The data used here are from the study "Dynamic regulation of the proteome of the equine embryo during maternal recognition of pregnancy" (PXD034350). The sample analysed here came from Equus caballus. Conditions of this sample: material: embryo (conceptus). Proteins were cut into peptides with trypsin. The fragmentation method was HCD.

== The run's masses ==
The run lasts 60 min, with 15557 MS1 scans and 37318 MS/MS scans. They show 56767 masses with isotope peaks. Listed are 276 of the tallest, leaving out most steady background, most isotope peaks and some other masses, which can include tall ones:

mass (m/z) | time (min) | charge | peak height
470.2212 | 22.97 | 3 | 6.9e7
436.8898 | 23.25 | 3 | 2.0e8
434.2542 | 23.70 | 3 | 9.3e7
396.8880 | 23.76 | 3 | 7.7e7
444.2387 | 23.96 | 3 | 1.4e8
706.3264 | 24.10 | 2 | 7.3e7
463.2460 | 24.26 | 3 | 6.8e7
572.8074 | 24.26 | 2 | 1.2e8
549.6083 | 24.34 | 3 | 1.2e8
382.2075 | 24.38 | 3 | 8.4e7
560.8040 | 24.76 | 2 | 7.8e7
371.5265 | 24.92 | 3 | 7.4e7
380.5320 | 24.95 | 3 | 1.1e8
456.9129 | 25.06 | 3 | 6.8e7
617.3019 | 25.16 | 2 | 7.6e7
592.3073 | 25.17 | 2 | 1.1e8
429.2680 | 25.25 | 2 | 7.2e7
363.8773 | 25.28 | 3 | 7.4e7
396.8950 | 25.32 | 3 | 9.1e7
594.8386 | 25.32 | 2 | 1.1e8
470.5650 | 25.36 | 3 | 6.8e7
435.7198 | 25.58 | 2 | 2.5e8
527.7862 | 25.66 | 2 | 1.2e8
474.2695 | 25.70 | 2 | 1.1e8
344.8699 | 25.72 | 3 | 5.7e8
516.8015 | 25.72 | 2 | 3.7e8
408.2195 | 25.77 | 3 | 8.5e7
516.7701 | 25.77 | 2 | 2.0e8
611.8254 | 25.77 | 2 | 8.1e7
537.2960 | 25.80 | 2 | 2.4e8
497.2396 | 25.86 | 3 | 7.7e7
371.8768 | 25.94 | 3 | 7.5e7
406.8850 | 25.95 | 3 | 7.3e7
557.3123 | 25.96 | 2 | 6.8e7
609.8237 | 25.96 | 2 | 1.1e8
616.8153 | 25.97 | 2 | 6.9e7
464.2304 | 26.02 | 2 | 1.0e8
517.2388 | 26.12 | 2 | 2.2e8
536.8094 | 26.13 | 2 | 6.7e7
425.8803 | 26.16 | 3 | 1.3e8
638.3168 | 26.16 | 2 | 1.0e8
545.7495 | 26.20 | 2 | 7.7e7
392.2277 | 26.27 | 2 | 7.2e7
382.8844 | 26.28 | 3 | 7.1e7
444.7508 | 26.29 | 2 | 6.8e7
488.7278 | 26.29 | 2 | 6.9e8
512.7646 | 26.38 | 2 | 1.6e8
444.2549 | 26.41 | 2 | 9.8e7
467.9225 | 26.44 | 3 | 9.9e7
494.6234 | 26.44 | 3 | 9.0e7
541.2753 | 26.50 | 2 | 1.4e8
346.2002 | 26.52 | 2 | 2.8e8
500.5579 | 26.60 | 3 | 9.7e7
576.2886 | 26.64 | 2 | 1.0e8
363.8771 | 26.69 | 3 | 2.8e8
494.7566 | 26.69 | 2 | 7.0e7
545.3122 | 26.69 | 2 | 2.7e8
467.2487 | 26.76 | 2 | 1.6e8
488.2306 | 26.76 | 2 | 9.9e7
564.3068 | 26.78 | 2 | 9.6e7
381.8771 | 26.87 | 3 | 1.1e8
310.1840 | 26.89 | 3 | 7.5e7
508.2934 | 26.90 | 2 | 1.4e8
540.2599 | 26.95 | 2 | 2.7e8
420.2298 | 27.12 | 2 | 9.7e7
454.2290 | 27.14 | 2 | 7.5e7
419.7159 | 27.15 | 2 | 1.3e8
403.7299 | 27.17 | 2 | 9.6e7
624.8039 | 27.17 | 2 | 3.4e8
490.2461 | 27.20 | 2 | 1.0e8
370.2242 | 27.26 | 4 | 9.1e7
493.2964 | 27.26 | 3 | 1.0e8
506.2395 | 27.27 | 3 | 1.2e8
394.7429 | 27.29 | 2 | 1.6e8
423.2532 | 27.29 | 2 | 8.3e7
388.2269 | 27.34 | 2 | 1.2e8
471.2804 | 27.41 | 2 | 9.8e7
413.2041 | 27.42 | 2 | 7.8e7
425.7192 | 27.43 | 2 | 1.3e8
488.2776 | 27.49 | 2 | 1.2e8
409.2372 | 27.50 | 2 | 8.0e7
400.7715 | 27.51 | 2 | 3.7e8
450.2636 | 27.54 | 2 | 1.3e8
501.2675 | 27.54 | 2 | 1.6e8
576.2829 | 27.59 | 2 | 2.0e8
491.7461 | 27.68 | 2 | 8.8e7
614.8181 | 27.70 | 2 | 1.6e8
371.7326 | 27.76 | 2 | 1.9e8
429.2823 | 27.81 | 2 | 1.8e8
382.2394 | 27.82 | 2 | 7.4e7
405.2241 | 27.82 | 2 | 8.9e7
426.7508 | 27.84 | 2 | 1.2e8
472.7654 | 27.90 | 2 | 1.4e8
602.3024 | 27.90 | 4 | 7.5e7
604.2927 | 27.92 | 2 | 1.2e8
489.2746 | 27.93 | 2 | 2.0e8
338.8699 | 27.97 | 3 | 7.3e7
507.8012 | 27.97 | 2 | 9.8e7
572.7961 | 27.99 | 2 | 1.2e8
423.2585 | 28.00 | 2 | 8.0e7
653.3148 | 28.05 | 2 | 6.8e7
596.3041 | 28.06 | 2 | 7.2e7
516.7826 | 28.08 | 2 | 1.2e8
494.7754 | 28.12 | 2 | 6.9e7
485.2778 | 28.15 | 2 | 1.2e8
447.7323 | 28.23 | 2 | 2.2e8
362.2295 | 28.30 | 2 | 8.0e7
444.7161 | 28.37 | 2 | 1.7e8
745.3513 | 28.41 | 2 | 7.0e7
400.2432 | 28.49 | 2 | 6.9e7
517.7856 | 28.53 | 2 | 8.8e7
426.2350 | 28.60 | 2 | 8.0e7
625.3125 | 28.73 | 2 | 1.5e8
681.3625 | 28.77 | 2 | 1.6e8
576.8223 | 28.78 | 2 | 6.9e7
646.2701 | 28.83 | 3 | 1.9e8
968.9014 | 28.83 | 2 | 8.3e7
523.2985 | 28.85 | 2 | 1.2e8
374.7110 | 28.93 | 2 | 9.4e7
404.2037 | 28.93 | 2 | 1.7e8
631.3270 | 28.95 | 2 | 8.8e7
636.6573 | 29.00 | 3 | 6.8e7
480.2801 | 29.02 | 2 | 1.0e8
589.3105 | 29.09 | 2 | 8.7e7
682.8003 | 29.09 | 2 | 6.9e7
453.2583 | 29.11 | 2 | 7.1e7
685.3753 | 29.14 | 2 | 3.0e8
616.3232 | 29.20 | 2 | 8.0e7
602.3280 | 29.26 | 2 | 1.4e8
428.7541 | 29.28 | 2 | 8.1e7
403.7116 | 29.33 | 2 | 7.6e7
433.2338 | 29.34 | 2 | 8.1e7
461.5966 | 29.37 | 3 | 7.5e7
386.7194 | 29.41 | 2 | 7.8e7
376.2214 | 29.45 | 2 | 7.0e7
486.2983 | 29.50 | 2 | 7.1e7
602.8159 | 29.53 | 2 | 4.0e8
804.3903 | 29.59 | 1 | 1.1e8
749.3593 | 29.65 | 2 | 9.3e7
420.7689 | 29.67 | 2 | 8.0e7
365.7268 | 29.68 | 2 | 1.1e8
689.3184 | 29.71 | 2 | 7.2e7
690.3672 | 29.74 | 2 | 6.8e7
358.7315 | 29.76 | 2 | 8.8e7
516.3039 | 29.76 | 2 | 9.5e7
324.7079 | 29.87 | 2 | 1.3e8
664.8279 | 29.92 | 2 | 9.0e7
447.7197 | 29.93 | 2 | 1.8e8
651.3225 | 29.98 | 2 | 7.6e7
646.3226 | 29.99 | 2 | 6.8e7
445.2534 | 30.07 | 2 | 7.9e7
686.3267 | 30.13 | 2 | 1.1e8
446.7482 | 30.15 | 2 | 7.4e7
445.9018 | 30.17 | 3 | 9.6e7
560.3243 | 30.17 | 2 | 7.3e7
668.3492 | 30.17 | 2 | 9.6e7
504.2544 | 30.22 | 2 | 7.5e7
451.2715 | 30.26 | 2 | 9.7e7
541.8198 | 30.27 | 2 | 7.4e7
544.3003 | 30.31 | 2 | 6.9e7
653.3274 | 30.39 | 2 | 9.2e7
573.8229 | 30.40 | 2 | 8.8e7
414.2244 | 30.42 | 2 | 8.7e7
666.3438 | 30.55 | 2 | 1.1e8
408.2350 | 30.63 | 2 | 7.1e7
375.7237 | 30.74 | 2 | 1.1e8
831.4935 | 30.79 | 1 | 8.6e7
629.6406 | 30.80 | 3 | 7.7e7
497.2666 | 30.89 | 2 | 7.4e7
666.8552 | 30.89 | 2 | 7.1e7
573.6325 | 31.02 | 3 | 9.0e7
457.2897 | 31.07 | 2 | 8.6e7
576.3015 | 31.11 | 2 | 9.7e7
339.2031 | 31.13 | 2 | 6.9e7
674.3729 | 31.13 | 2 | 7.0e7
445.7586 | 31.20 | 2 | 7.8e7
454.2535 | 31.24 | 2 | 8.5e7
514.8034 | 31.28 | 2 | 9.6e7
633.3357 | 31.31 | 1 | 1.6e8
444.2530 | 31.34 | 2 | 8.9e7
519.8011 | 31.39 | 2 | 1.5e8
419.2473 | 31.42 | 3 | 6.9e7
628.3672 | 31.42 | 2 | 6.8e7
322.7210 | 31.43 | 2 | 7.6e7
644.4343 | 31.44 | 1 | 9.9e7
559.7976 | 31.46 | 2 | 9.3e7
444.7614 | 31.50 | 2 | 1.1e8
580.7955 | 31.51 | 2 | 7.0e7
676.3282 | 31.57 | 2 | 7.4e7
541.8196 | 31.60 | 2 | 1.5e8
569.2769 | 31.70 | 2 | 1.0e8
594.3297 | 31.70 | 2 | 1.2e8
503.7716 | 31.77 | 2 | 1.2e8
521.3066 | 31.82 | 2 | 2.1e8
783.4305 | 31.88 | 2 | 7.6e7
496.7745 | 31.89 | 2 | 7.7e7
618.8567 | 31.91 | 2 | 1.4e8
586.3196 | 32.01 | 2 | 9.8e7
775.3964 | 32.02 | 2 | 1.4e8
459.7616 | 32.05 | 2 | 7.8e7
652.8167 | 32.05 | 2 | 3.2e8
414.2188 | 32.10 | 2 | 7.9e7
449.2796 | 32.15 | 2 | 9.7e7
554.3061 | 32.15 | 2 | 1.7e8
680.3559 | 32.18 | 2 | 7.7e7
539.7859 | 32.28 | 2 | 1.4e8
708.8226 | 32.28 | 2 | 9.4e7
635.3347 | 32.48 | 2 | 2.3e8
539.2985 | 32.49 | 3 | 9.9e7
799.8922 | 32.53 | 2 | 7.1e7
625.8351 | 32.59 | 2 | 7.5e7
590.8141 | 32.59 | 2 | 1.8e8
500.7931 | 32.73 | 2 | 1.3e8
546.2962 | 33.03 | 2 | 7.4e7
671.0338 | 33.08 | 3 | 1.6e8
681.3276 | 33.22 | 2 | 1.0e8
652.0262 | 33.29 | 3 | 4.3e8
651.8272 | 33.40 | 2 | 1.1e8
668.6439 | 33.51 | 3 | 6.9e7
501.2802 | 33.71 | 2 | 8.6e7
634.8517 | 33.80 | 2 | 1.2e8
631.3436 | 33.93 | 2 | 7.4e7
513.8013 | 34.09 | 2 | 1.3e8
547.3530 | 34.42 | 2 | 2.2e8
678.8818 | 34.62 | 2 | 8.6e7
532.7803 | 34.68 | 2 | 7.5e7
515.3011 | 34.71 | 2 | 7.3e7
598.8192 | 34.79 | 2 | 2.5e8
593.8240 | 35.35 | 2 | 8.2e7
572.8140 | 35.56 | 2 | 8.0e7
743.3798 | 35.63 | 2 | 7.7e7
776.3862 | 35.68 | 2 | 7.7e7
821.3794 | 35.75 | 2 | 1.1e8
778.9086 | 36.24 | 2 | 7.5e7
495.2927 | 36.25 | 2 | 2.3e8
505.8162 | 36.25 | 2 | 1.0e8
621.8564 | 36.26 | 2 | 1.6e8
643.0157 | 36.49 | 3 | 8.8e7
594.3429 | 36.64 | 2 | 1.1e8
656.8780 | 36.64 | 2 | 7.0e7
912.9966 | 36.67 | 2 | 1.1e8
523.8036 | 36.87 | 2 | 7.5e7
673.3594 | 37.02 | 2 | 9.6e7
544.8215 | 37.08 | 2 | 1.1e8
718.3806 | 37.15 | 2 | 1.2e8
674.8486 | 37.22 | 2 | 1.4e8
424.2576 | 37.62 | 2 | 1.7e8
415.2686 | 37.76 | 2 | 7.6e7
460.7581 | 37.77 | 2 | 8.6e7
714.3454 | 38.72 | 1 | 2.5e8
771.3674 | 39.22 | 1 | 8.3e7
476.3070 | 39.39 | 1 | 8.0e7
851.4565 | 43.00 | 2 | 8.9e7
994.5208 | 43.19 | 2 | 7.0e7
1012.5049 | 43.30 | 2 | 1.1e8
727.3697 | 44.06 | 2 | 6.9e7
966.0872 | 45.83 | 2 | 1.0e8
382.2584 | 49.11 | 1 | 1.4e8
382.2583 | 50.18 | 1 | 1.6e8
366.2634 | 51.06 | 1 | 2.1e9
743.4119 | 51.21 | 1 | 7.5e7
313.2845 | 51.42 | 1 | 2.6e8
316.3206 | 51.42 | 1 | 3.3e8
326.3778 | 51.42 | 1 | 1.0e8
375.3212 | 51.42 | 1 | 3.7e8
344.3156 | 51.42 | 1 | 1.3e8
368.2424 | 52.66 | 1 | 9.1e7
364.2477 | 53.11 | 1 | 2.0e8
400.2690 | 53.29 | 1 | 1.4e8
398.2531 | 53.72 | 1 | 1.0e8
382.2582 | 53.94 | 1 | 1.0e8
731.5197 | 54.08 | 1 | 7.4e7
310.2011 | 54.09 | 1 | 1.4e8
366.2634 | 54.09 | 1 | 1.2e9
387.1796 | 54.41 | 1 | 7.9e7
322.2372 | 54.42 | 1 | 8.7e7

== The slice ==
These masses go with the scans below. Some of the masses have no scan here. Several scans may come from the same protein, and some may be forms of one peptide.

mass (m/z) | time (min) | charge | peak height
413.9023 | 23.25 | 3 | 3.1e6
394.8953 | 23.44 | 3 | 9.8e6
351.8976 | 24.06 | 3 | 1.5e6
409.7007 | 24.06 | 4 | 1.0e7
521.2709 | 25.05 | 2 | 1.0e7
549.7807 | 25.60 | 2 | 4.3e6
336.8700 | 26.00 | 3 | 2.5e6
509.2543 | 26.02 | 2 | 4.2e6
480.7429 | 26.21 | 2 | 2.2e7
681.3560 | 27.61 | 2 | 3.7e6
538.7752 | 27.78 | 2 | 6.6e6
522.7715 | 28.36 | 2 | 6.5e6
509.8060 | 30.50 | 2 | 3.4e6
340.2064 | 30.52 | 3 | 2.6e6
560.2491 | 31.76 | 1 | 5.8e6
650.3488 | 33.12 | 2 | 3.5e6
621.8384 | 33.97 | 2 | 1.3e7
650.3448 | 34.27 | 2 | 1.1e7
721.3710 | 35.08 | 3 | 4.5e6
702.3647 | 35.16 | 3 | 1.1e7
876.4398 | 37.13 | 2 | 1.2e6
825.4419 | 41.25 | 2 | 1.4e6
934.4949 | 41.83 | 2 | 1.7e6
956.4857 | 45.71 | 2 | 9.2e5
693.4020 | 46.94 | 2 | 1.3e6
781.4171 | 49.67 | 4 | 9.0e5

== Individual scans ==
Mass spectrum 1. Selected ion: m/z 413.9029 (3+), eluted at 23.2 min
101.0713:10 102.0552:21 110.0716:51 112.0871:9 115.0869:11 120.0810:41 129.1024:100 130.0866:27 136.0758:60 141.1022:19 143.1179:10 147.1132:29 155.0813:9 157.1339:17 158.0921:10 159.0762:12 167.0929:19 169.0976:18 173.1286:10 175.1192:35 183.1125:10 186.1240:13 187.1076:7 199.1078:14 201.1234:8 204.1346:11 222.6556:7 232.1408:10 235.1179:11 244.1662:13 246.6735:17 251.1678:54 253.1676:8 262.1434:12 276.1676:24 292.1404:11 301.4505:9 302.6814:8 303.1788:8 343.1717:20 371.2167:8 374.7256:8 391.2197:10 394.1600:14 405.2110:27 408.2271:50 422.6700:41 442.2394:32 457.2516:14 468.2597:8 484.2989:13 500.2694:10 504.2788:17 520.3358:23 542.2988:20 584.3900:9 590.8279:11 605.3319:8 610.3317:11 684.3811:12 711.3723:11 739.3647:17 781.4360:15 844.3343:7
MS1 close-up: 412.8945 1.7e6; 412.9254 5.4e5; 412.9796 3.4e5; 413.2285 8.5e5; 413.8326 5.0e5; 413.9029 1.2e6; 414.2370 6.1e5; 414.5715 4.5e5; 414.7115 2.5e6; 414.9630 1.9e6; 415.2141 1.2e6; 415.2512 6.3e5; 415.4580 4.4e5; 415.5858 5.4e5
Peak labels: -
Possible peptides: no reliable match

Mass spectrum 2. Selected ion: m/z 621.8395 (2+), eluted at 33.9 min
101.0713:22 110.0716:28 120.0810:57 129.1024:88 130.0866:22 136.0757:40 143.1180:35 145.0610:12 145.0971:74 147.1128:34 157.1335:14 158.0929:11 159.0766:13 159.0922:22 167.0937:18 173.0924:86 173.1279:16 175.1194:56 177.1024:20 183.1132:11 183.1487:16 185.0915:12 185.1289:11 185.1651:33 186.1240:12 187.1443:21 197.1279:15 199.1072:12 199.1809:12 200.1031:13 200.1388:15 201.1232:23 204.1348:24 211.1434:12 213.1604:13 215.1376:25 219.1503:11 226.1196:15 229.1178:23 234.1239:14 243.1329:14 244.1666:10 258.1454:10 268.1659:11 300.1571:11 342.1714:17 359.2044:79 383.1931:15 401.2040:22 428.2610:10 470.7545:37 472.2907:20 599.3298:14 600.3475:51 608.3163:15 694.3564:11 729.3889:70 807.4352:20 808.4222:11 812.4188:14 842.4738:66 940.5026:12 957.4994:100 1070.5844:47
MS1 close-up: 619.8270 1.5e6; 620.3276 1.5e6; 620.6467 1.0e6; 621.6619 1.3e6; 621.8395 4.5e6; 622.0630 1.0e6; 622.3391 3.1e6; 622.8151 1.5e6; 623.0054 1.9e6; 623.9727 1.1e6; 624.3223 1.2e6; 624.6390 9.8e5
Peak labels:
101.0713 immonium Q
145.0971 a2
157.1335 internal AL-28
158.0929 y1-17
173.0924 b2
175.1194 y1
183.1487 internal IP-28
185.0915 internal PS
185.1289 internal AL
201.1232 internal LD-28
211.1434 internal IP
215.1376 internal LE-28
229.1178 internal LD
243.1329 internal LE
268.1659 b3-18
300.1571 internal ALD
359.2044 y3
383.1931 b4-18
401.2040 b4
472.2907 y4
600.3475 y5
729.3889 y6
842.4738 y7
957.4994 y8
1070.5844 y9
Possible peptides:
- TALDLEQIPSR (firm, 99%)

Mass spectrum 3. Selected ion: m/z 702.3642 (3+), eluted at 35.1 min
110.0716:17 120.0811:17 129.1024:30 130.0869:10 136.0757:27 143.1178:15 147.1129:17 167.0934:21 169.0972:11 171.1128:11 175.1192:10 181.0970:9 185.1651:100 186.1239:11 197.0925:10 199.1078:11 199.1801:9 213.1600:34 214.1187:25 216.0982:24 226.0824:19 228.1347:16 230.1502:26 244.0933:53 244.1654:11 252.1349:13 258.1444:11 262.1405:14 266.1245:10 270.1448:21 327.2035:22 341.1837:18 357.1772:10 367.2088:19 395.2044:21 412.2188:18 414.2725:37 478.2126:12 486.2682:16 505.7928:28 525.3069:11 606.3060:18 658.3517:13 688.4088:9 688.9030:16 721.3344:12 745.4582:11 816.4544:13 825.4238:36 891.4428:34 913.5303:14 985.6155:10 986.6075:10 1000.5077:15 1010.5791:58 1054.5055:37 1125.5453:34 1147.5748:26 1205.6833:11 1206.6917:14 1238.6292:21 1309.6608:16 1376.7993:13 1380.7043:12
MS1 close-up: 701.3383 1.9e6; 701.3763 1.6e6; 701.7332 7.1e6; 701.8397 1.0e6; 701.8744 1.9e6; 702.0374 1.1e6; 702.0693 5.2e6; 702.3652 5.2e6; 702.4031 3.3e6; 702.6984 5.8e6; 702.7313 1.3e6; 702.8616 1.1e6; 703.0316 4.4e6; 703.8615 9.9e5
Peak labels:
129.1024 y1-18
130.0869 y1-17
136.0757 immonium Y
147.1129 y1
185.1651 a2
213.1600 b2
214.1187 internal AAA
252.1349 internal PTA-18
262.1405 y2
270.1448 internal PTA
327.2035 b3
341.1837 internal PTAA
357.1772 internal INE
412.2188 internal PTAAA
478.2126 y4
525.3069 internal PTAAAL
606.3060 y5
721.3344 y6
825.4238 y16^2
891.4428 y8
1054.5055 y9
1125.5453 y10
1238.6292 y11
1309.6608 y12
1380.7043 y13
Possible peptides:
- VINEPTAAALAYGLDKSEDK (firm, 99%)

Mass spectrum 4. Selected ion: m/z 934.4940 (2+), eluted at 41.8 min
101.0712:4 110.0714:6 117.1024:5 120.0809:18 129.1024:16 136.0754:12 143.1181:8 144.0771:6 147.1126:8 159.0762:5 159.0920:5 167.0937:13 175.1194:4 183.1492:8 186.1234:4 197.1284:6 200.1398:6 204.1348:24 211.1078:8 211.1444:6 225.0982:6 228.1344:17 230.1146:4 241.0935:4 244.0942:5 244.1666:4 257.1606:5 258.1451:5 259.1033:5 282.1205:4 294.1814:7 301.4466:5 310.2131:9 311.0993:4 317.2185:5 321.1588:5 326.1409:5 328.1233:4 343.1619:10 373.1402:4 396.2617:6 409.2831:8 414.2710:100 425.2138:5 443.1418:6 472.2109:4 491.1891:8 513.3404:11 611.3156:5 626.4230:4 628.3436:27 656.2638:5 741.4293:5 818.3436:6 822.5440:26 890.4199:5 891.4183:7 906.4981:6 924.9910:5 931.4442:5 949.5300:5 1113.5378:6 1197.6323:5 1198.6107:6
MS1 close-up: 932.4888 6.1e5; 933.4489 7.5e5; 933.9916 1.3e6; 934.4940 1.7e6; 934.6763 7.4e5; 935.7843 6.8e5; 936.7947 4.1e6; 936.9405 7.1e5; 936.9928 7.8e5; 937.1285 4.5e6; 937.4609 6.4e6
Peak labels:
101.0712 immonium Q
129.1024 y1-18
147.1126 y1
183.1492 internal IP-28
186.1234 y2-18
197.1284 internal PV
200.1398 a2
204.1348 y2
211.1078 b2-17
211.1444 internal IP
228.1344 b2
244.0942 internal QD
310.2131 internal IPV
317.2185 y3
343.1619 b3
396.2617 y4-18
409.2831 internal PVLV
414.2710 y4
513.3404 y5
626.4230 y6
822.5440 y8
924.9910 p-18^2
Possible peptides:
- VQDESEDEIPVLVPLGK as its M+1 isotope (firm, 99%)

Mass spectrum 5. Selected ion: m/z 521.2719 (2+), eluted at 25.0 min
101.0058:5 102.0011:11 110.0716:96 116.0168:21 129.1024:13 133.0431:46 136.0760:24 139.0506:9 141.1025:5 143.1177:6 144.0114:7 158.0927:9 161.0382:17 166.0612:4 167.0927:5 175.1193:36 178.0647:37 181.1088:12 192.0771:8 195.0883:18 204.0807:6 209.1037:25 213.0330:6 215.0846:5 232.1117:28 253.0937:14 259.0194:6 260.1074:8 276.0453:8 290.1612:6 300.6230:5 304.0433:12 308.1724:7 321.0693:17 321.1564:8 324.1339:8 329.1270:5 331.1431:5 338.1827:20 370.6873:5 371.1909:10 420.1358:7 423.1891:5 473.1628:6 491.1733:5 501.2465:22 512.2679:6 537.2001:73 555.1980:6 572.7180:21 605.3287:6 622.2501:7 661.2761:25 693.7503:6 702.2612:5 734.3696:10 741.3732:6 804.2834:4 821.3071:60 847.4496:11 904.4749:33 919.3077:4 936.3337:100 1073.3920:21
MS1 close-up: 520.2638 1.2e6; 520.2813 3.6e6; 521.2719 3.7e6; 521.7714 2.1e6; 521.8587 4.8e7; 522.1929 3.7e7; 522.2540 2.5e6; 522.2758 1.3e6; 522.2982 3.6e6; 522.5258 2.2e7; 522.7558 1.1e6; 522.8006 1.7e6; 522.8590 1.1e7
Peak labels:
110.0716 immonium H
158.0927 y1-17
167.0927 a2
175.1193 y1
195.0883 b2
290.1612 b3-18
308.1724 b3
512.2679 p-18^2
605.3287 y5
734.3696 y6
847.4496 y7
904.4749 y8
Possible peptides:
- HGIESTLER (firm, 99%)

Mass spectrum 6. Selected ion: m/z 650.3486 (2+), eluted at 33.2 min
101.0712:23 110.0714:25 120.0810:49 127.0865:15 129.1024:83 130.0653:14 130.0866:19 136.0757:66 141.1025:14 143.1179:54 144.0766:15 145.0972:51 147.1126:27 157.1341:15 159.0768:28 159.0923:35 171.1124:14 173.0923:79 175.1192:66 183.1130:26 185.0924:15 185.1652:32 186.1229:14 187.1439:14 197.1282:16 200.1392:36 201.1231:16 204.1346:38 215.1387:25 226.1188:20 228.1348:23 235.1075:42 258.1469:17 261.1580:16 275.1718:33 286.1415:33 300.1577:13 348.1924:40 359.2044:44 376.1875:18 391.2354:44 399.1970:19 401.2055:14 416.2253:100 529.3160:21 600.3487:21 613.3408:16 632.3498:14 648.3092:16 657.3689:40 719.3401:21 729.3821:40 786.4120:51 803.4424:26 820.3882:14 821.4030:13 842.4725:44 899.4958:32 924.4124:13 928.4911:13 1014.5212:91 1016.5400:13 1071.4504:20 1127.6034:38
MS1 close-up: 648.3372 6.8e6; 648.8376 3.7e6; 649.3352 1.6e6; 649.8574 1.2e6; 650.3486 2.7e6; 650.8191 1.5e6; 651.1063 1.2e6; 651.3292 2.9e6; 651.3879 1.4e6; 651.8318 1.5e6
Peak labels: -
Possible peptides: none found

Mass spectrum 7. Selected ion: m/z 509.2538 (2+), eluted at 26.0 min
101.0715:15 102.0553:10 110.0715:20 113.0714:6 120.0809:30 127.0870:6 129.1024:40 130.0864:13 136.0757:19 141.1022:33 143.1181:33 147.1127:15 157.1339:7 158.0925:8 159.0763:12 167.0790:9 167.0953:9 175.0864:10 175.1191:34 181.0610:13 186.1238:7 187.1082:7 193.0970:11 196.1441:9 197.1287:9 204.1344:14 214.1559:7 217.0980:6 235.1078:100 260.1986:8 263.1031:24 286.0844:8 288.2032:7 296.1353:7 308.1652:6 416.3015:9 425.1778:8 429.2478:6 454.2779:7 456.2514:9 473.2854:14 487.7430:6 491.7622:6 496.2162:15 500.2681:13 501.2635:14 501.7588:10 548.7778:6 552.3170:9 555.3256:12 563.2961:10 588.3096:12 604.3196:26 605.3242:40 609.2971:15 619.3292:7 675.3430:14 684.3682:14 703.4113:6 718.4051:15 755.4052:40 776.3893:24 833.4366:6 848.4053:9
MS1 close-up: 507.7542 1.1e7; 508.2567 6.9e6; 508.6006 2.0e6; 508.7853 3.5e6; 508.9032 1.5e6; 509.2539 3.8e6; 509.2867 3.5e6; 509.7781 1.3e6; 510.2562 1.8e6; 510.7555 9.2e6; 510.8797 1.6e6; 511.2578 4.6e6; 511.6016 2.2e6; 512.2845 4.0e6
Peak labels:
102.0553 immonium E
110.0715 immonium H
120.0809 immonium F
129.1024 y1-18
130.0864 y1-17
147.1127 y1
235.1078 a2
260.1986 y2
263.1031 b2
425.1778 internal ETH(+57.02)
454.2779 y3
496.2162 internal AETH(+57.02)
555.3256 y4
684.3682 y5
755.4052 y6
Possible peptides:
- DFAETH(+57.02)IK (good, 90%)

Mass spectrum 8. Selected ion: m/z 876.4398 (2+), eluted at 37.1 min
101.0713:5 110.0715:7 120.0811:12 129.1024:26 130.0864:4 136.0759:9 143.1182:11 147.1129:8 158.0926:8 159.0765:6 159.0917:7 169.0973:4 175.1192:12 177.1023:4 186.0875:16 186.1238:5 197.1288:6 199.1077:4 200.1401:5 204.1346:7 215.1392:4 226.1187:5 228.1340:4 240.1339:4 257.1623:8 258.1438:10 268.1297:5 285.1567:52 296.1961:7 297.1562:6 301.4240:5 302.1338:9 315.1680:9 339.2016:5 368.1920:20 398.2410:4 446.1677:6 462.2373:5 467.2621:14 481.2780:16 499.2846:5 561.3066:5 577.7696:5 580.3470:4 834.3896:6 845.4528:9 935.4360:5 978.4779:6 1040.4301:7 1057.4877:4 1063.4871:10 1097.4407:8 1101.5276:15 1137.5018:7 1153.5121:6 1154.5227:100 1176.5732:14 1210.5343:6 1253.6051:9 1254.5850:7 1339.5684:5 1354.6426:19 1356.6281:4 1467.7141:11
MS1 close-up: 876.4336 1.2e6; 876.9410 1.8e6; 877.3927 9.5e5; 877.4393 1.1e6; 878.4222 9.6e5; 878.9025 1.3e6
Peak labels:
101.0713 immonium Q
120.0811 immonium F
136.0759 immonium Y
158.0926 a2
169.0973 internal PA
175.1192 y1
186.0875 b2
197.1288 internal VP
215.1392 internal IT
257.1623 a3
268.1297 b3-17
285.1567 b3
398.2410 b4
481.2780 b5-18
499.2846 b5
577.7696 y9^2
580.3470 b6-18
1040.4301 y8-17
1057.4877 y8
1137.5018 y9-17
1154.5227 y9
1253.6051 y10
1354.6426 y11
1467.7141 y12
Possible peptides:
- NAVITVPAYFND(+57.02)SQR (fair, 65%)

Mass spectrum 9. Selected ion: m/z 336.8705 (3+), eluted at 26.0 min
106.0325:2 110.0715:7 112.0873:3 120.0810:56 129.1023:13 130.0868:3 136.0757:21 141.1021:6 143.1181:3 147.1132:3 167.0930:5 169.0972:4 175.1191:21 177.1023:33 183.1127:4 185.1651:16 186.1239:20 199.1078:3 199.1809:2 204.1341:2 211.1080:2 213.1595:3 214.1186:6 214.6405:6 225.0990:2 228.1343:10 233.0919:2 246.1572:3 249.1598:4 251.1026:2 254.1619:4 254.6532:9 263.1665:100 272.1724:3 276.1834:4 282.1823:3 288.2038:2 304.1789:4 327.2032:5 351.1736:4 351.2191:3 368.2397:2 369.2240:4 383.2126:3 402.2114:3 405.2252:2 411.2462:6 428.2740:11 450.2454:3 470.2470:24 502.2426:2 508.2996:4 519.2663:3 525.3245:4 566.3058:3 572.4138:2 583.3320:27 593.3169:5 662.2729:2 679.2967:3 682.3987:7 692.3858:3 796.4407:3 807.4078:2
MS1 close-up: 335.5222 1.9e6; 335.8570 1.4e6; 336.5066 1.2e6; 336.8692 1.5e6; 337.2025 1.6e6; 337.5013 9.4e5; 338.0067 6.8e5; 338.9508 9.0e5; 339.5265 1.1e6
Peak labels:
110.0715 immonium H
112.0873 immonium R-17
175.1191 y1
185.1651 a2
213.1595 b2
246.1572 y2
327.2032 b3
383.2126 y3
470.2470 y4
566.3058 y5-17
583.3320 y5
682.3987 y6
796.4407 y7
Possible peptides:
- VLNVISHAR (firm, 99%)

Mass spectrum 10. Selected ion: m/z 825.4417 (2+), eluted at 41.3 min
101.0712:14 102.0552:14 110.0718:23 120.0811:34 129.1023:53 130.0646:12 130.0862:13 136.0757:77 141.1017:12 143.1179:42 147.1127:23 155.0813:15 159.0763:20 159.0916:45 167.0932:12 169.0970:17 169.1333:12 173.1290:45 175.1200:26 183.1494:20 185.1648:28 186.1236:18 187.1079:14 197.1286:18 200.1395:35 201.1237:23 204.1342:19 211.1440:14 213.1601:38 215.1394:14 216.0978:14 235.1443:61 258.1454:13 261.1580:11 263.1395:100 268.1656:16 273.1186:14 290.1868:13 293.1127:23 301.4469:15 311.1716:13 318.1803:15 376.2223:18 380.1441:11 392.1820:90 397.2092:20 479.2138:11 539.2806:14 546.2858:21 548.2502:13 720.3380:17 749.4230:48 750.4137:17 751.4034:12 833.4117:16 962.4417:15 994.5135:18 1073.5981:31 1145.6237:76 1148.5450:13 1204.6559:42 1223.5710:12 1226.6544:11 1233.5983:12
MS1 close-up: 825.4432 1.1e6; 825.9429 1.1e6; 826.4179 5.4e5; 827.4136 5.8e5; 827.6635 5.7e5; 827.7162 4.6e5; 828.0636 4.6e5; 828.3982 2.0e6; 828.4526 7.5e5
Peak labels:
102.0552 immonium E
129.1023 y1-18
130.0862 y1-17
136.0757 immonium Y
147.1127 y1
186.1236 y2-18
187.1079 y2-17
204.1342 y2
235.1443 a2
258.1454 y3-17
263.1395 b2
268.1656 internal IPG
392.1820 b3
397.2092 internal EIPG
539.2806 y5
749.4230 y7
1145.6237 y11
Possible peptides:
- VYEIPGLEPITYAGK (firm, 99%)

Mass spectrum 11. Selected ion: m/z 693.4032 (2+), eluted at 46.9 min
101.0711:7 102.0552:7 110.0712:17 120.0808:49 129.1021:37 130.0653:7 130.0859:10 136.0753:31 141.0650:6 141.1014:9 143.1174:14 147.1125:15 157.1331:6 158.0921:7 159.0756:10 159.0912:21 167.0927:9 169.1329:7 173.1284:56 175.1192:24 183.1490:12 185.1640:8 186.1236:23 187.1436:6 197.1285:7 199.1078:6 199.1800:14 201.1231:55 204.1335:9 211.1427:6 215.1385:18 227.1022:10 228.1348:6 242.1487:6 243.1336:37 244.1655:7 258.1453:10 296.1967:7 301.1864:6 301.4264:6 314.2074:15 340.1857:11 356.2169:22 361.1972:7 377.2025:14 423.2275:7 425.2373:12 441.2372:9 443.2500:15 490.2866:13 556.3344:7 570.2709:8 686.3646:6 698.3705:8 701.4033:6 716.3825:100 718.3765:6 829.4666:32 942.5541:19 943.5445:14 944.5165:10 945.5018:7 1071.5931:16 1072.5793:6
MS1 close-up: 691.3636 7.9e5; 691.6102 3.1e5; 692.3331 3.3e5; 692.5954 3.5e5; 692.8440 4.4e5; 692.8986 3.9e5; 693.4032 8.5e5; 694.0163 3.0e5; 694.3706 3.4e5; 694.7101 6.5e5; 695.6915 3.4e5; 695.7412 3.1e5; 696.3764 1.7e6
Peak labels:
102.0552 immonium E
129.1021 y1-18
130.0859 y1-17
147.1125 y1
173.1284 a2
183.1490 internal IP-28
187.1436 internal LT-28
197.1285 internal LT-18
199.1078 internal PE-28
201.1231 b2
211.1427 internal IP
215.1385 internal LT
227.1022 internal PE
243.1336 internal LE
258.1453 y2-18
296.1967 b3-18
314.2074 b3
340.1857 internal IPE
356.2169 internal LLE
377.2025 y3
425.2373 b4-18
441.2372 internal PELT
443.2500 b4
490.2866 y4
556.3344 b5
698.3705 y6-18
716.3825 y6
829.4666 y7
942.5541 y8
1071.5931 y9
Possible peptides:
- SLLELIPELTEK as its M+1 isotope (firm, 99%)

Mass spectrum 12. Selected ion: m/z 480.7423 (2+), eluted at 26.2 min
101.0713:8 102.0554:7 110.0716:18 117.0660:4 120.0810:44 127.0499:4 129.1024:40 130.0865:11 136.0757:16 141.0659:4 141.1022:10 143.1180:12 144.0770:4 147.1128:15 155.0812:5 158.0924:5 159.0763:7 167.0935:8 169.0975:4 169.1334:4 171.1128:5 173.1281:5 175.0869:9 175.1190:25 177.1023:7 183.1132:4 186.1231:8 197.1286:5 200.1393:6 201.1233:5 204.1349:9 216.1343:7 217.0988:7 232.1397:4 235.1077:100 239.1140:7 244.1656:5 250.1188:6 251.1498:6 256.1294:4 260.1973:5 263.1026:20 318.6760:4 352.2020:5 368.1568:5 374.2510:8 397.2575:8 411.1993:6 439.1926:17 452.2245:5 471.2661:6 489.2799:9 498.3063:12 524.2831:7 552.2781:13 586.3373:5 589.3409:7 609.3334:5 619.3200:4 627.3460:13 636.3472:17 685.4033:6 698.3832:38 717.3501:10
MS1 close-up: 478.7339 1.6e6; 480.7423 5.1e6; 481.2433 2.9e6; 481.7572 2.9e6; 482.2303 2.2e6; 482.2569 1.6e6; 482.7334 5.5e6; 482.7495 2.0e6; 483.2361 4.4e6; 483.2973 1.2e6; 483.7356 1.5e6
Relative to scan 7, the neutral mass is about 57.02 Da lighter. Shared peaks include that scan's b2, y1 and y2. Shifted by that mass: that scan's y3 to 397.2575, y4 to 498.3063, y5 to 627.3460, y6 to 698.3832.
Peak labels:
102.0554 immonium E
110.0716 immonium H
120.0810 immonium F
129.1024 y1-18
130.0865 y1-17
147.1128 y1
235.1077 a2
239.1140 internal TH
251.1498 internal HI
260.1973 y2
263.1026 b2
368.1568 internal ETH
397.2575 y3
439.1926 internal AETH
498.3063 y4
609.3334 y5-18
627.3460 y5
698.3832 y6
Possible peptides:
- DFAETHIK (firm, 99%)

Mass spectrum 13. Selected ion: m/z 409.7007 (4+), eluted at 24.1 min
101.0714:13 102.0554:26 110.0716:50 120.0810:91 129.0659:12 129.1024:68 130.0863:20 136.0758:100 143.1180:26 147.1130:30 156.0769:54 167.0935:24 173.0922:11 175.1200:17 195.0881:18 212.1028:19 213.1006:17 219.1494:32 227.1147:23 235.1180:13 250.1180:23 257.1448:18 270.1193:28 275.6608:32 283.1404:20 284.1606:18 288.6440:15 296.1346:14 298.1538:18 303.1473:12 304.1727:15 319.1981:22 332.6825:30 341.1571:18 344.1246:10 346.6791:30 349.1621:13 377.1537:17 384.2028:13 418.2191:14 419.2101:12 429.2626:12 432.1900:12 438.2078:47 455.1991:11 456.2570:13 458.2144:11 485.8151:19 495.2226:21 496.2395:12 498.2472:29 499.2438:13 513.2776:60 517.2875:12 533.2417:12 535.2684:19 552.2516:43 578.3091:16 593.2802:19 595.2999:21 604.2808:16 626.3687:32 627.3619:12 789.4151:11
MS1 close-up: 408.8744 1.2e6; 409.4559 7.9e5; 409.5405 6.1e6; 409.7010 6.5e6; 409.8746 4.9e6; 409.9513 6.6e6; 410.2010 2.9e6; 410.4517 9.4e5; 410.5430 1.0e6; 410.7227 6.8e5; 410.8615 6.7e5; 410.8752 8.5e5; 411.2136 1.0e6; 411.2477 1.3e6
Peak labels:
102.0554 immonium E
110.0716 immonium H
129.1024 y1-18
130.0863 y1-17
136.0758 immonium Y
147.1130 y1
257.1448 y5^2
296.1346 internal GHT
303.1473 b2
319.1981 y3
432.1900 b3
456.2570 y4
513.2776 y5
533.2417 b4
604.2808 b5
626.3687 y6
789.4151 y7
Possible peptides:
- (+43.01)-MKETAENYLGHTAK (fair, 80%)
- MK(+43.01)ETAENYLGHTAK (speculative, 5%)
Same sequence; the site is what is uncertain.

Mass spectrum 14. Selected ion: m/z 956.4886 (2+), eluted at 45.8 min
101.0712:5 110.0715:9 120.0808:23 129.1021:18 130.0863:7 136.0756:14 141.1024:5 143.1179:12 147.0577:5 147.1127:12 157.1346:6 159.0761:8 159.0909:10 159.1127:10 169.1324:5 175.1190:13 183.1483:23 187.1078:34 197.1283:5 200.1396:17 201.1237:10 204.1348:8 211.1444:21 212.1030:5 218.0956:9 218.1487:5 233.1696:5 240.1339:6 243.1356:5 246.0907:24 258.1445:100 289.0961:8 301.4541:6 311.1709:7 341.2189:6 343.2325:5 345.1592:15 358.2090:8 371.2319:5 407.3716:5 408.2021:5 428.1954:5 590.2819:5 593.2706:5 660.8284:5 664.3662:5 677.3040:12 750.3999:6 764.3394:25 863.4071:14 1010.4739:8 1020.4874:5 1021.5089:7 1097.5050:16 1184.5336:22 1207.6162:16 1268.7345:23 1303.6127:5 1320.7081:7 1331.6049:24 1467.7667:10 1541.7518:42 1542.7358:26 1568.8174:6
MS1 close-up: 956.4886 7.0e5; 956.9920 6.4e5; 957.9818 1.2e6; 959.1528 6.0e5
Peak labels:
101.0712 immonium Q
120.0808 immonium F
129.1021 y1-18
130.0863 y1-17
147.1127 y1
159.1127 a2
183.1483 internal LP-28
187.1078 b2
200.1396 y2-18
201.1237 y2-17
211.1444 internal LP
218.1487 y2
240.1339 b3-18
258.1445 b3
343.2325 a4
358.2090 internal PIF
371.2319 b4
590.2819 y5
677.3040 y6
764.3394 y7
863.4071 y8
1010.4739 y9
1097.5050 y10
1184.5336 y11
1331.6049 y12
1541.7518 y14
Possible peptides:
- SVALPIFSSFVSSQDEAK (firm, 99%)

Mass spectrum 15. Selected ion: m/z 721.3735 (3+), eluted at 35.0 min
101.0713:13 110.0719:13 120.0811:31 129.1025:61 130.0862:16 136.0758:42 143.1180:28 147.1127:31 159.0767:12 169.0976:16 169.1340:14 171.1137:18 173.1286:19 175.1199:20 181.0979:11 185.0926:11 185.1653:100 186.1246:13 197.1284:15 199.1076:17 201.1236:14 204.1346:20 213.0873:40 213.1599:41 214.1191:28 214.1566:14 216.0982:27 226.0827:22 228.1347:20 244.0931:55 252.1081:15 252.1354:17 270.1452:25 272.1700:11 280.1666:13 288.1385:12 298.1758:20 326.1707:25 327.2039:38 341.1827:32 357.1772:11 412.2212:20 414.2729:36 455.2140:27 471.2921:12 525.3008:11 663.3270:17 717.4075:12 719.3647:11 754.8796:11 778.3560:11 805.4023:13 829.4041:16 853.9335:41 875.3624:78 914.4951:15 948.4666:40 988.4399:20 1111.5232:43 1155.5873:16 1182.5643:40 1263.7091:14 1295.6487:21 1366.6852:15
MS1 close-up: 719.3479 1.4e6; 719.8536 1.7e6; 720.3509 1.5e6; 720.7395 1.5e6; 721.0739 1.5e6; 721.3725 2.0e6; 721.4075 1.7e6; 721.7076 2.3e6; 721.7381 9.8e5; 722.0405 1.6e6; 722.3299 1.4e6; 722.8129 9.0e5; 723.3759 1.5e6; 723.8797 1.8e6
Peak labels:
129.1025 y1-18
130.0862 y1-17
136.0758 immonium Y
147.1127 y1
185.1653 a2
213.1599 b2
214.1191 internal AAA
252.1354 internal PTA-18
270.1452 internal PTA
327.2039 b3
341.1827 internal PTAA
357.1772 internal INE
412.2212 internal PTAAA
525.3008 internal PTAAAL
663.3270 y5
719.3647 y13^2
754.8796 y14^2
778.3560 y6
805.4023 y15^2
853.9335 y16^2
948.4666 y8
1111.5232 y9
1182.5643 y10
1295.6487 y11
1366.6852 y12
Possible peptides:
- VINEPTAAALAYGLDKSE(+57.02)DK (speculative, 30%)
- VINEPTAAALAYGLDKSED(+57.02)K (speculative, 30%)
- VINEPTAAALAYGLDK(+57.02)SEDK (speculative, 10%)
Same sequence; the site is what is uncertain.

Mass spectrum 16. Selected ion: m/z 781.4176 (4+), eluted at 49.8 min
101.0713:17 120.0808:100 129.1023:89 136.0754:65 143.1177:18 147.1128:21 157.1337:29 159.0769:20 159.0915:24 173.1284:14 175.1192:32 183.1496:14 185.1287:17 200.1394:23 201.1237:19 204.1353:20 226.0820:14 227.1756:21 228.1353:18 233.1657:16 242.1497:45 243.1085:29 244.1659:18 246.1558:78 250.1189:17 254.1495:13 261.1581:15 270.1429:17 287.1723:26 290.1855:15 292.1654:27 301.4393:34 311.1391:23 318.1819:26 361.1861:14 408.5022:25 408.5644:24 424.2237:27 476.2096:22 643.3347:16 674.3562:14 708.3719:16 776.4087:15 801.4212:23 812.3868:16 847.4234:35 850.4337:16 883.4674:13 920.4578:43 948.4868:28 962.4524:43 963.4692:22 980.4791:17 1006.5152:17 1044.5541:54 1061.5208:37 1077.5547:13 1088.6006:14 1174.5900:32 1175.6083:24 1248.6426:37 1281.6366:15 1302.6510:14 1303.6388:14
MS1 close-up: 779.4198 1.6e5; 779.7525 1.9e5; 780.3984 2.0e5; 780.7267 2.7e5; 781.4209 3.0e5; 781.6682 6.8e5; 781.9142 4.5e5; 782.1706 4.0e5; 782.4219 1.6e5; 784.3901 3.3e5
Peak labels:
101.0713 immonium Q
120.0808 immonium F
136.0754 immonium Y
157.1337 a2
175.1192 y1
185.1287 b2
246.1558 y2
318.1819 internal FAV
361.1861 y3
424.2237 y8^2
476.2096 y4
708.3719 y13^2
847.4234 y8
962.4524 y9
1044.5541 y19^2
1061.5208 y10
1174.5900 y11
1302.6510 y12
Possible peptides:
- LANQFAVYKPVTDLFLQLVDSGKVDDAR (good, 90%)

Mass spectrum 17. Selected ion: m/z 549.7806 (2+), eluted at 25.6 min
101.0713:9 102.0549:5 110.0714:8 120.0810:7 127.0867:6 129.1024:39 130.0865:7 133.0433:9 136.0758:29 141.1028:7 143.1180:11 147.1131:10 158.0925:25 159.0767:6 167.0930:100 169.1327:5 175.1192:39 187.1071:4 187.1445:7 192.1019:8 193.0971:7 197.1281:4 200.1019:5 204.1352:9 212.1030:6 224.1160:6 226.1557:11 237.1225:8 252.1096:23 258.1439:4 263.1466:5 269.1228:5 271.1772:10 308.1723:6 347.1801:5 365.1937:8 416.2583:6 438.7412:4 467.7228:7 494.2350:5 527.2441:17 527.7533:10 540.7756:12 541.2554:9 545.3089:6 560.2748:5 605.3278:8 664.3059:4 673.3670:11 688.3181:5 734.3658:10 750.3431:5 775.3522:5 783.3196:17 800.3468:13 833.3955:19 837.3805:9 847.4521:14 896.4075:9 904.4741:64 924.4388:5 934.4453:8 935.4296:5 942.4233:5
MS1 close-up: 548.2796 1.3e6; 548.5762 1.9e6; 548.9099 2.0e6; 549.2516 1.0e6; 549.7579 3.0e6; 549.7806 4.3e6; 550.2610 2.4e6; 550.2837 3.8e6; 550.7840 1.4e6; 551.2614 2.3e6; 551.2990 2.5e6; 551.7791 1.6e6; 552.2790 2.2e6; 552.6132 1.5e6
Relative to scan 5, this peptide measures about 57.02 Da heavier. Recurring here: that scan's y1, y5, y6, y7 and y8. Shifted by that mass: that scan's b2 to 252.1096, b3 to 365.1937.
Peak labels:
102.0549 immonium E
110.0714 immonium H
158.0925 y1-17
167.0930 a1
175.1192 y1
224.1160 a2
252.1096 b2
347.1801 b3-18
365.1937 b3
494.2350 b4
540.7756 p-18^2
605.3278 y5
664.3059 b6-18
734.3658 y6
847.4521 y7
904.4741 y8
924.4388 b8
Possible peptides:
- H(+57.02)GIESTLER (fair, 70%)
- (+57.02)-HGIESTLER (speculative, 20%)
Same sequence; the site is what is uncertain.

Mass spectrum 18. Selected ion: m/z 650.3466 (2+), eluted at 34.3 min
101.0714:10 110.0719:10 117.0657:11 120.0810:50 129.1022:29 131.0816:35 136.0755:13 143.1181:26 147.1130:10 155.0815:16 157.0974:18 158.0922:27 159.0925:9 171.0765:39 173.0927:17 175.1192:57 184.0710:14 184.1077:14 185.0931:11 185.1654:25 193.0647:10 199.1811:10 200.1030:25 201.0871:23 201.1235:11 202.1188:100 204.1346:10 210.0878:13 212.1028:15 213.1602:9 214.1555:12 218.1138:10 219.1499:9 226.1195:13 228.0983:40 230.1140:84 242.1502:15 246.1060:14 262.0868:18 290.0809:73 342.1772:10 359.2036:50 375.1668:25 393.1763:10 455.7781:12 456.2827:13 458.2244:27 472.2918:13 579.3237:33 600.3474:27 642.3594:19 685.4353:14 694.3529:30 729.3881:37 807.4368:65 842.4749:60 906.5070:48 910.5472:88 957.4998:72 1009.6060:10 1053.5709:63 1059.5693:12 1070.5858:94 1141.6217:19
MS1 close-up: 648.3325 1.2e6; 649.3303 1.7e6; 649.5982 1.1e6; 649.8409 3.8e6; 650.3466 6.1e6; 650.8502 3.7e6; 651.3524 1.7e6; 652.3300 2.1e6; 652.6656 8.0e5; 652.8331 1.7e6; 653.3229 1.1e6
Relative to scan 2, this peptide measures about 57.01 Da heavier. Shared peaks include that scan's y1, y3, y4, y5, y6, y7, y8 and y9. Moved by the same mass: that scan's b2 to 230.1140, b4 to 458.2244.
Peak labels:
101.0714 immonium Q
131.0816 a1
157.0974 internal PS-28
158.0922 y1-17
175.1192 y1
185.0931 internal PS
202.1188 a2
212.1028 b2-18
214.1555 internal QI-28
230.1140 b2
242.1502 internal QI
342.1772 y3-17
359.2036 y3
458.2244 b4
472.2918 y4
600.3474 y5
729.3881 y6
842.4749 y7
957.4998 y8
1070.5858 y9
1141.6217 y10
Possible peptides:
- (+57.02)-TALDLEQIPSR (good, 85%)

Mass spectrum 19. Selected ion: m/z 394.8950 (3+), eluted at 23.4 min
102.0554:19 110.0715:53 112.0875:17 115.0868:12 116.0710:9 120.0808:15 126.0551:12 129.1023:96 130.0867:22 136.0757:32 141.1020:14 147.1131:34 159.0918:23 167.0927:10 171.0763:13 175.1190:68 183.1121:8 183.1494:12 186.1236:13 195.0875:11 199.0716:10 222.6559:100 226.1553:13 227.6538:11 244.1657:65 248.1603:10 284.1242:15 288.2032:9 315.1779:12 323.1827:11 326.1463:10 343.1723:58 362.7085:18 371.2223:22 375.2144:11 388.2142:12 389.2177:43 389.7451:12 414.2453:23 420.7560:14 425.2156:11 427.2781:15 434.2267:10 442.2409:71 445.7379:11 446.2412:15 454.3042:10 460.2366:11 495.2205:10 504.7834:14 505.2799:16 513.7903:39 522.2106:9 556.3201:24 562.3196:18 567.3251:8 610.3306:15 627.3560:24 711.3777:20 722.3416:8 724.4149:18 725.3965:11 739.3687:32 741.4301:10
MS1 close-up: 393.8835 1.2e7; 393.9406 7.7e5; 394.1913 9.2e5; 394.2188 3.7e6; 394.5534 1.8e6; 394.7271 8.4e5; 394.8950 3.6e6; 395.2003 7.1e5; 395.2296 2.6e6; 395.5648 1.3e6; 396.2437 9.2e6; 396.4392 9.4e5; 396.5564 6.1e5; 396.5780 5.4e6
Peak labels:
102.0554 immonium E
112.0875 immonium R-17
175.1190 y1
222.6559 y3^2
315.1779 a3
326.1463 b3-17
343.1723 b3
362.7085 y6-17^2
371.2223 y6^2
389.2177 p-17^3
414.2453 a4
420.7560 y7^2
425.2156 b4-17
427.2781 y3-17
442.2409 b4
504.7834 b9^2
505.2799 y9-17^2
513.7903 y9^2
556.3201 y4-17
567.3251 internal PAELR
610.3306 b6
627.3560 y5-17
711.3777 a7
722.3416 b7-17
724.4149 y6-17
739.3687 b7
741.4301 y6
Possible peptides:
- RGEVPAELRR (firm, 99%)

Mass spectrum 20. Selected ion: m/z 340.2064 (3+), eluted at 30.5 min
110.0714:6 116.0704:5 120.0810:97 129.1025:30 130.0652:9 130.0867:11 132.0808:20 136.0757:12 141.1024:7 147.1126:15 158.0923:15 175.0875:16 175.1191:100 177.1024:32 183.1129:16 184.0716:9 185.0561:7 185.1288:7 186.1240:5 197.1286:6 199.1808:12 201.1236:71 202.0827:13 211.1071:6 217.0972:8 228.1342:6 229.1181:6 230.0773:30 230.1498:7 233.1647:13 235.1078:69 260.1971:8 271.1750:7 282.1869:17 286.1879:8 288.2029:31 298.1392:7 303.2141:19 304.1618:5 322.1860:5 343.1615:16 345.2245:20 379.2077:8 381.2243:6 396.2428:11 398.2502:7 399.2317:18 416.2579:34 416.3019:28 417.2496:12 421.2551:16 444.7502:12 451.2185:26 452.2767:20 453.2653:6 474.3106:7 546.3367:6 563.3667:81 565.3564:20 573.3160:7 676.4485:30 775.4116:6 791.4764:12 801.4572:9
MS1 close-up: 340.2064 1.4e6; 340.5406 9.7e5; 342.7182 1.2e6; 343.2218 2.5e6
Peak labels:
120.0810 immonium F
158.0923 y1-17
175.1191 y1
211.1071 b2-17
228.1342 b2
282.1869 y4^2
286.1879 y2-17
303.2141 y2
343.1615 b3
396.2428 y6^2
416.3019 y3
444.7502 y7-17^2
453.2653 y7^2
546.3367 y4-17
563.3667 y4
676.4485 y5
791.4764 y6
Possible peptides:
- LNDLFLKR (firm, 99%)

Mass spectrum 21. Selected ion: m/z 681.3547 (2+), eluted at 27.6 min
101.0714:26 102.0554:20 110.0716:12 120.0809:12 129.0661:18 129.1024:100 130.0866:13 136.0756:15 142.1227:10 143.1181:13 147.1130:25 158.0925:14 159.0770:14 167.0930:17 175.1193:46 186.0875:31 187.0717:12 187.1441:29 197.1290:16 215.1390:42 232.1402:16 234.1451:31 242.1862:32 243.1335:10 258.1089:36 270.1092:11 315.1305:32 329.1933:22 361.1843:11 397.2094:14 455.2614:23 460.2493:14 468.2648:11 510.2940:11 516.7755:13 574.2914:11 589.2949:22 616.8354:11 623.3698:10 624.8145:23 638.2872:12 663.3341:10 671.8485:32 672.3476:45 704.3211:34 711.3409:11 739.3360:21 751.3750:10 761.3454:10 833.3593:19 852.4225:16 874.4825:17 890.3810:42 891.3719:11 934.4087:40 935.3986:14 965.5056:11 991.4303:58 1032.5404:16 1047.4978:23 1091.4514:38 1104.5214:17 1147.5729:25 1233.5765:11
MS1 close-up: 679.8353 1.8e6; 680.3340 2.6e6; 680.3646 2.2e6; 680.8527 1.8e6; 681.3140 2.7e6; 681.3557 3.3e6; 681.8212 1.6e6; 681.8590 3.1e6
Peak labels: -
Possible peptides: unknown

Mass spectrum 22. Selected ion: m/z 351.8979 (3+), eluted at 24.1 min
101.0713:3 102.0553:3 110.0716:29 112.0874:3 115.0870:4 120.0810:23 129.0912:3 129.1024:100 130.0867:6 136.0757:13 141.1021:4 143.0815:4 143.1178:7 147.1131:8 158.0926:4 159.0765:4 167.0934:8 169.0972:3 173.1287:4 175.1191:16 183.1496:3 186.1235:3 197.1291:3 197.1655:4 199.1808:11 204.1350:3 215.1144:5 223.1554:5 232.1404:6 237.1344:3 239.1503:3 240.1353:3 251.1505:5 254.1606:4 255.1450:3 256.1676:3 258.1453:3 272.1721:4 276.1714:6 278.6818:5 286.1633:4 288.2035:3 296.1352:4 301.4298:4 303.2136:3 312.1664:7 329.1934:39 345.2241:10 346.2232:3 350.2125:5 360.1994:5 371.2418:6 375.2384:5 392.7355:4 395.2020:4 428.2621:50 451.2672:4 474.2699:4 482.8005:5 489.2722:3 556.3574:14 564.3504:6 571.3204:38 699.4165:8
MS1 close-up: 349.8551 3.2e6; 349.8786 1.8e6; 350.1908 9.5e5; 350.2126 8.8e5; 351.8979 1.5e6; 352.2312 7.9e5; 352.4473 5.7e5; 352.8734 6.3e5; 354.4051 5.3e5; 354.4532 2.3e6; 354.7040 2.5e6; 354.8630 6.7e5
Peak labels:
102.0553 immonium E
112.0874 immonium R-17
158.0926 y1-17
175.1191 y1
215.1144 y2-17
232.1404 y2
286.1633 y5^2
345.2241 y3
346.2232 p-17^3
350.2125 y6^2
474.2699 y4
571.3204 y5
699.4165 y6
Possible peptides:
- KLIKPEIGR (firm, 99%)

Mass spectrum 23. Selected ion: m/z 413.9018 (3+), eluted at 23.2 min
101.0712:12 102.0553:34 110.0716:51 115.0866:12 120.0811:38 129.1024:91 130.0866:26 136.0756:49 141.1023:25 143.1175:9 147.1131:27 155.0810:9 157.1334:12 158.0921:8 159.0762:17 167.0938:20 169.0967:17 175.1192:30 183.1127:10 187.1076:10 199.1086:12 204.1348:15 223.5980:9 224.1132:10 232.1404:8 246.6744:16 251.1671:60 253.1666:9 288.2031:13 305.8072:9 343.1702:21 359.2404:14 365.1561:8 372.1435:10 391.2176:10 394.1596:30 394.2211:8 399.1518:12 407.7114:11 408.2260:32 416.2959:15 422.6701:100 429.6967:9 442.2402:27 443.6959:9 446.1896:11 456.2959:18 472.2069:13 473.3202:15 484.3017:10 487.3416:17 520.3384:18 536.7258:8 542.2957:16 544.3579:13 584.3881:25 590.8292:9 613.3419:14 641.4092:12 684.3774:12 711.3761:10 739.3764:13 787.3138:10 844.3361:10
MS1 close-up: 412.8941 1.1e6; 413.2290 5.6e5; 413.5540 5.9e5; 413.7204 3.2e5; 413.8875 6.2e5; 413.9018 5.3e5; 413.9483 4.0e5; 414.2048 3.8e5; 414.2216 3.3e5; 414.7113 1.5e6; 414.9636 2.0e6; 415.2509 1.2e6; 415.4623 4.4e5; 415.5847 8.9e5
Peak labels: -
Possible peptides: unidentified

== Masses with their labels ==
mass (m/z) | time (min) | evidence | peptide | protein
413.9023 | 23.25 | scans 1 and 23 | unlabelled | -
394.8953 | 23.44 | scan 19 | RGEVPAELRR | NSFL1C
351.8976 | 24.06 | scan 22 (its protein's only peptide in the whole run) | KLIKPEIGR | TEFM (rests on one peptide)
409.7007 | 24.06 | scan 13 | (+43.01)-MKETAENYLGHTAK (site uncertain) | HSPA9
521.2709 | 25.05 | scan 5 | HGIESTLER | EIF4G1
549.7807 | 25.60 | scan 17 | H(+57.02)GIESTLER (site uncertain) | EIF4G1
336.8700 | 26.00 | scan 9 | VLNVISHAR | MRPL37
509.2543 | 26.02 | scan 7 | DFAETH(+57.02)IK | LRPPRC
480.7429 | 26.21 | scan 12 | DFAETHIK | LRPPRC
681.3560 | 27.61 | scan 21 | unlabelled | -
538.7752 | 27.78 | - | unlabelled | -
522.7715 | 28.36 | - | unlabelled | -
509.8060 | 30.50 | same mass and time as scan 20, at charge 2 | LNDLFLKR | LRPPRC
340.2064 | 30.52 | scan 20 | LNDLFLKR | LRPPRC
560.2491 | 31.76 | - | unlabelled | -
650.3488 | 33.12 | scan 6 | unlabelled | -
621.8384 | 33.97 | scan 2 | TALDLEQIPSR | LRPPRC
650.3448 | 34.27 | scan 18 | (+57.02)-TALDLEQIPSR | LRPPRC
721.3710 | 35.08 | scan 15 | VINEPTAAALAYGLDKSE(+57.02)DK (only a guess) | HSPA9, if the peptide is right
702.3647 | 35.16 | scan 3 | VINEPTAAALAYGLDKSEDK | HSPA9
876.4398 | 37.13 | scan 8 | NAVITVPAYFND(+57.02)SQR (uncertain) | HSPA9, if the peptide is right
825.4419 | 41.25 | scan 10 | VYEIPGLEPITYAGK | MRPL37
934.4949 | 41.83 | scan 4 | VQDESEDEIPVLVPLGK as its M+1 isotope | RSL1D1
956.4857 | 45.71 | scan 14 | SVALPIFSSFVSSQDEAK | RSL1D1
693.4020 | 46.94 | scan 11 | SLLELIPELTEK as its M+1 isotope | LRPPRC
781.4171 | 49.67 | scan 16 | LANQFAVYKPVTDLFLQLVDSGKVDDAR | LRPPRC

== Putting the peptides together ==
- Scans 2, 7, 11, 12, 16, 18 and 20: 5 peptides of Leucine-rich PPR motif-containing protein, mitochondrial (LRPPRC, A0A9L0T6V8). These scans cover residues 1091-1098, 1129-1139, 1244-1271, 1281-1292 and 1326-1333 of its 1369 residues.
- Scans 3 and 13: 2 peptides of Stress-70 protein, mitochondrial (HSPA9, F7C373). These scans cover residues 174-187 and 219-238 of its 679 residues. Scans 8 and 15 may belong here too.
- Scans 4 and 14: 2 peptides of Ribosomal L1 domain-containing protein 1 (RSL1D1, F6QLY4). These scans cover residues 256-273 and 359-375 of its 494 residues.
- Scans 9 and 10: 2 peptides of Large ribosomal subunit protein mL37 (MRPL37, A0A3Q2H0L8). These scans cover residues 49-63 and 154-162 of its 531 residues.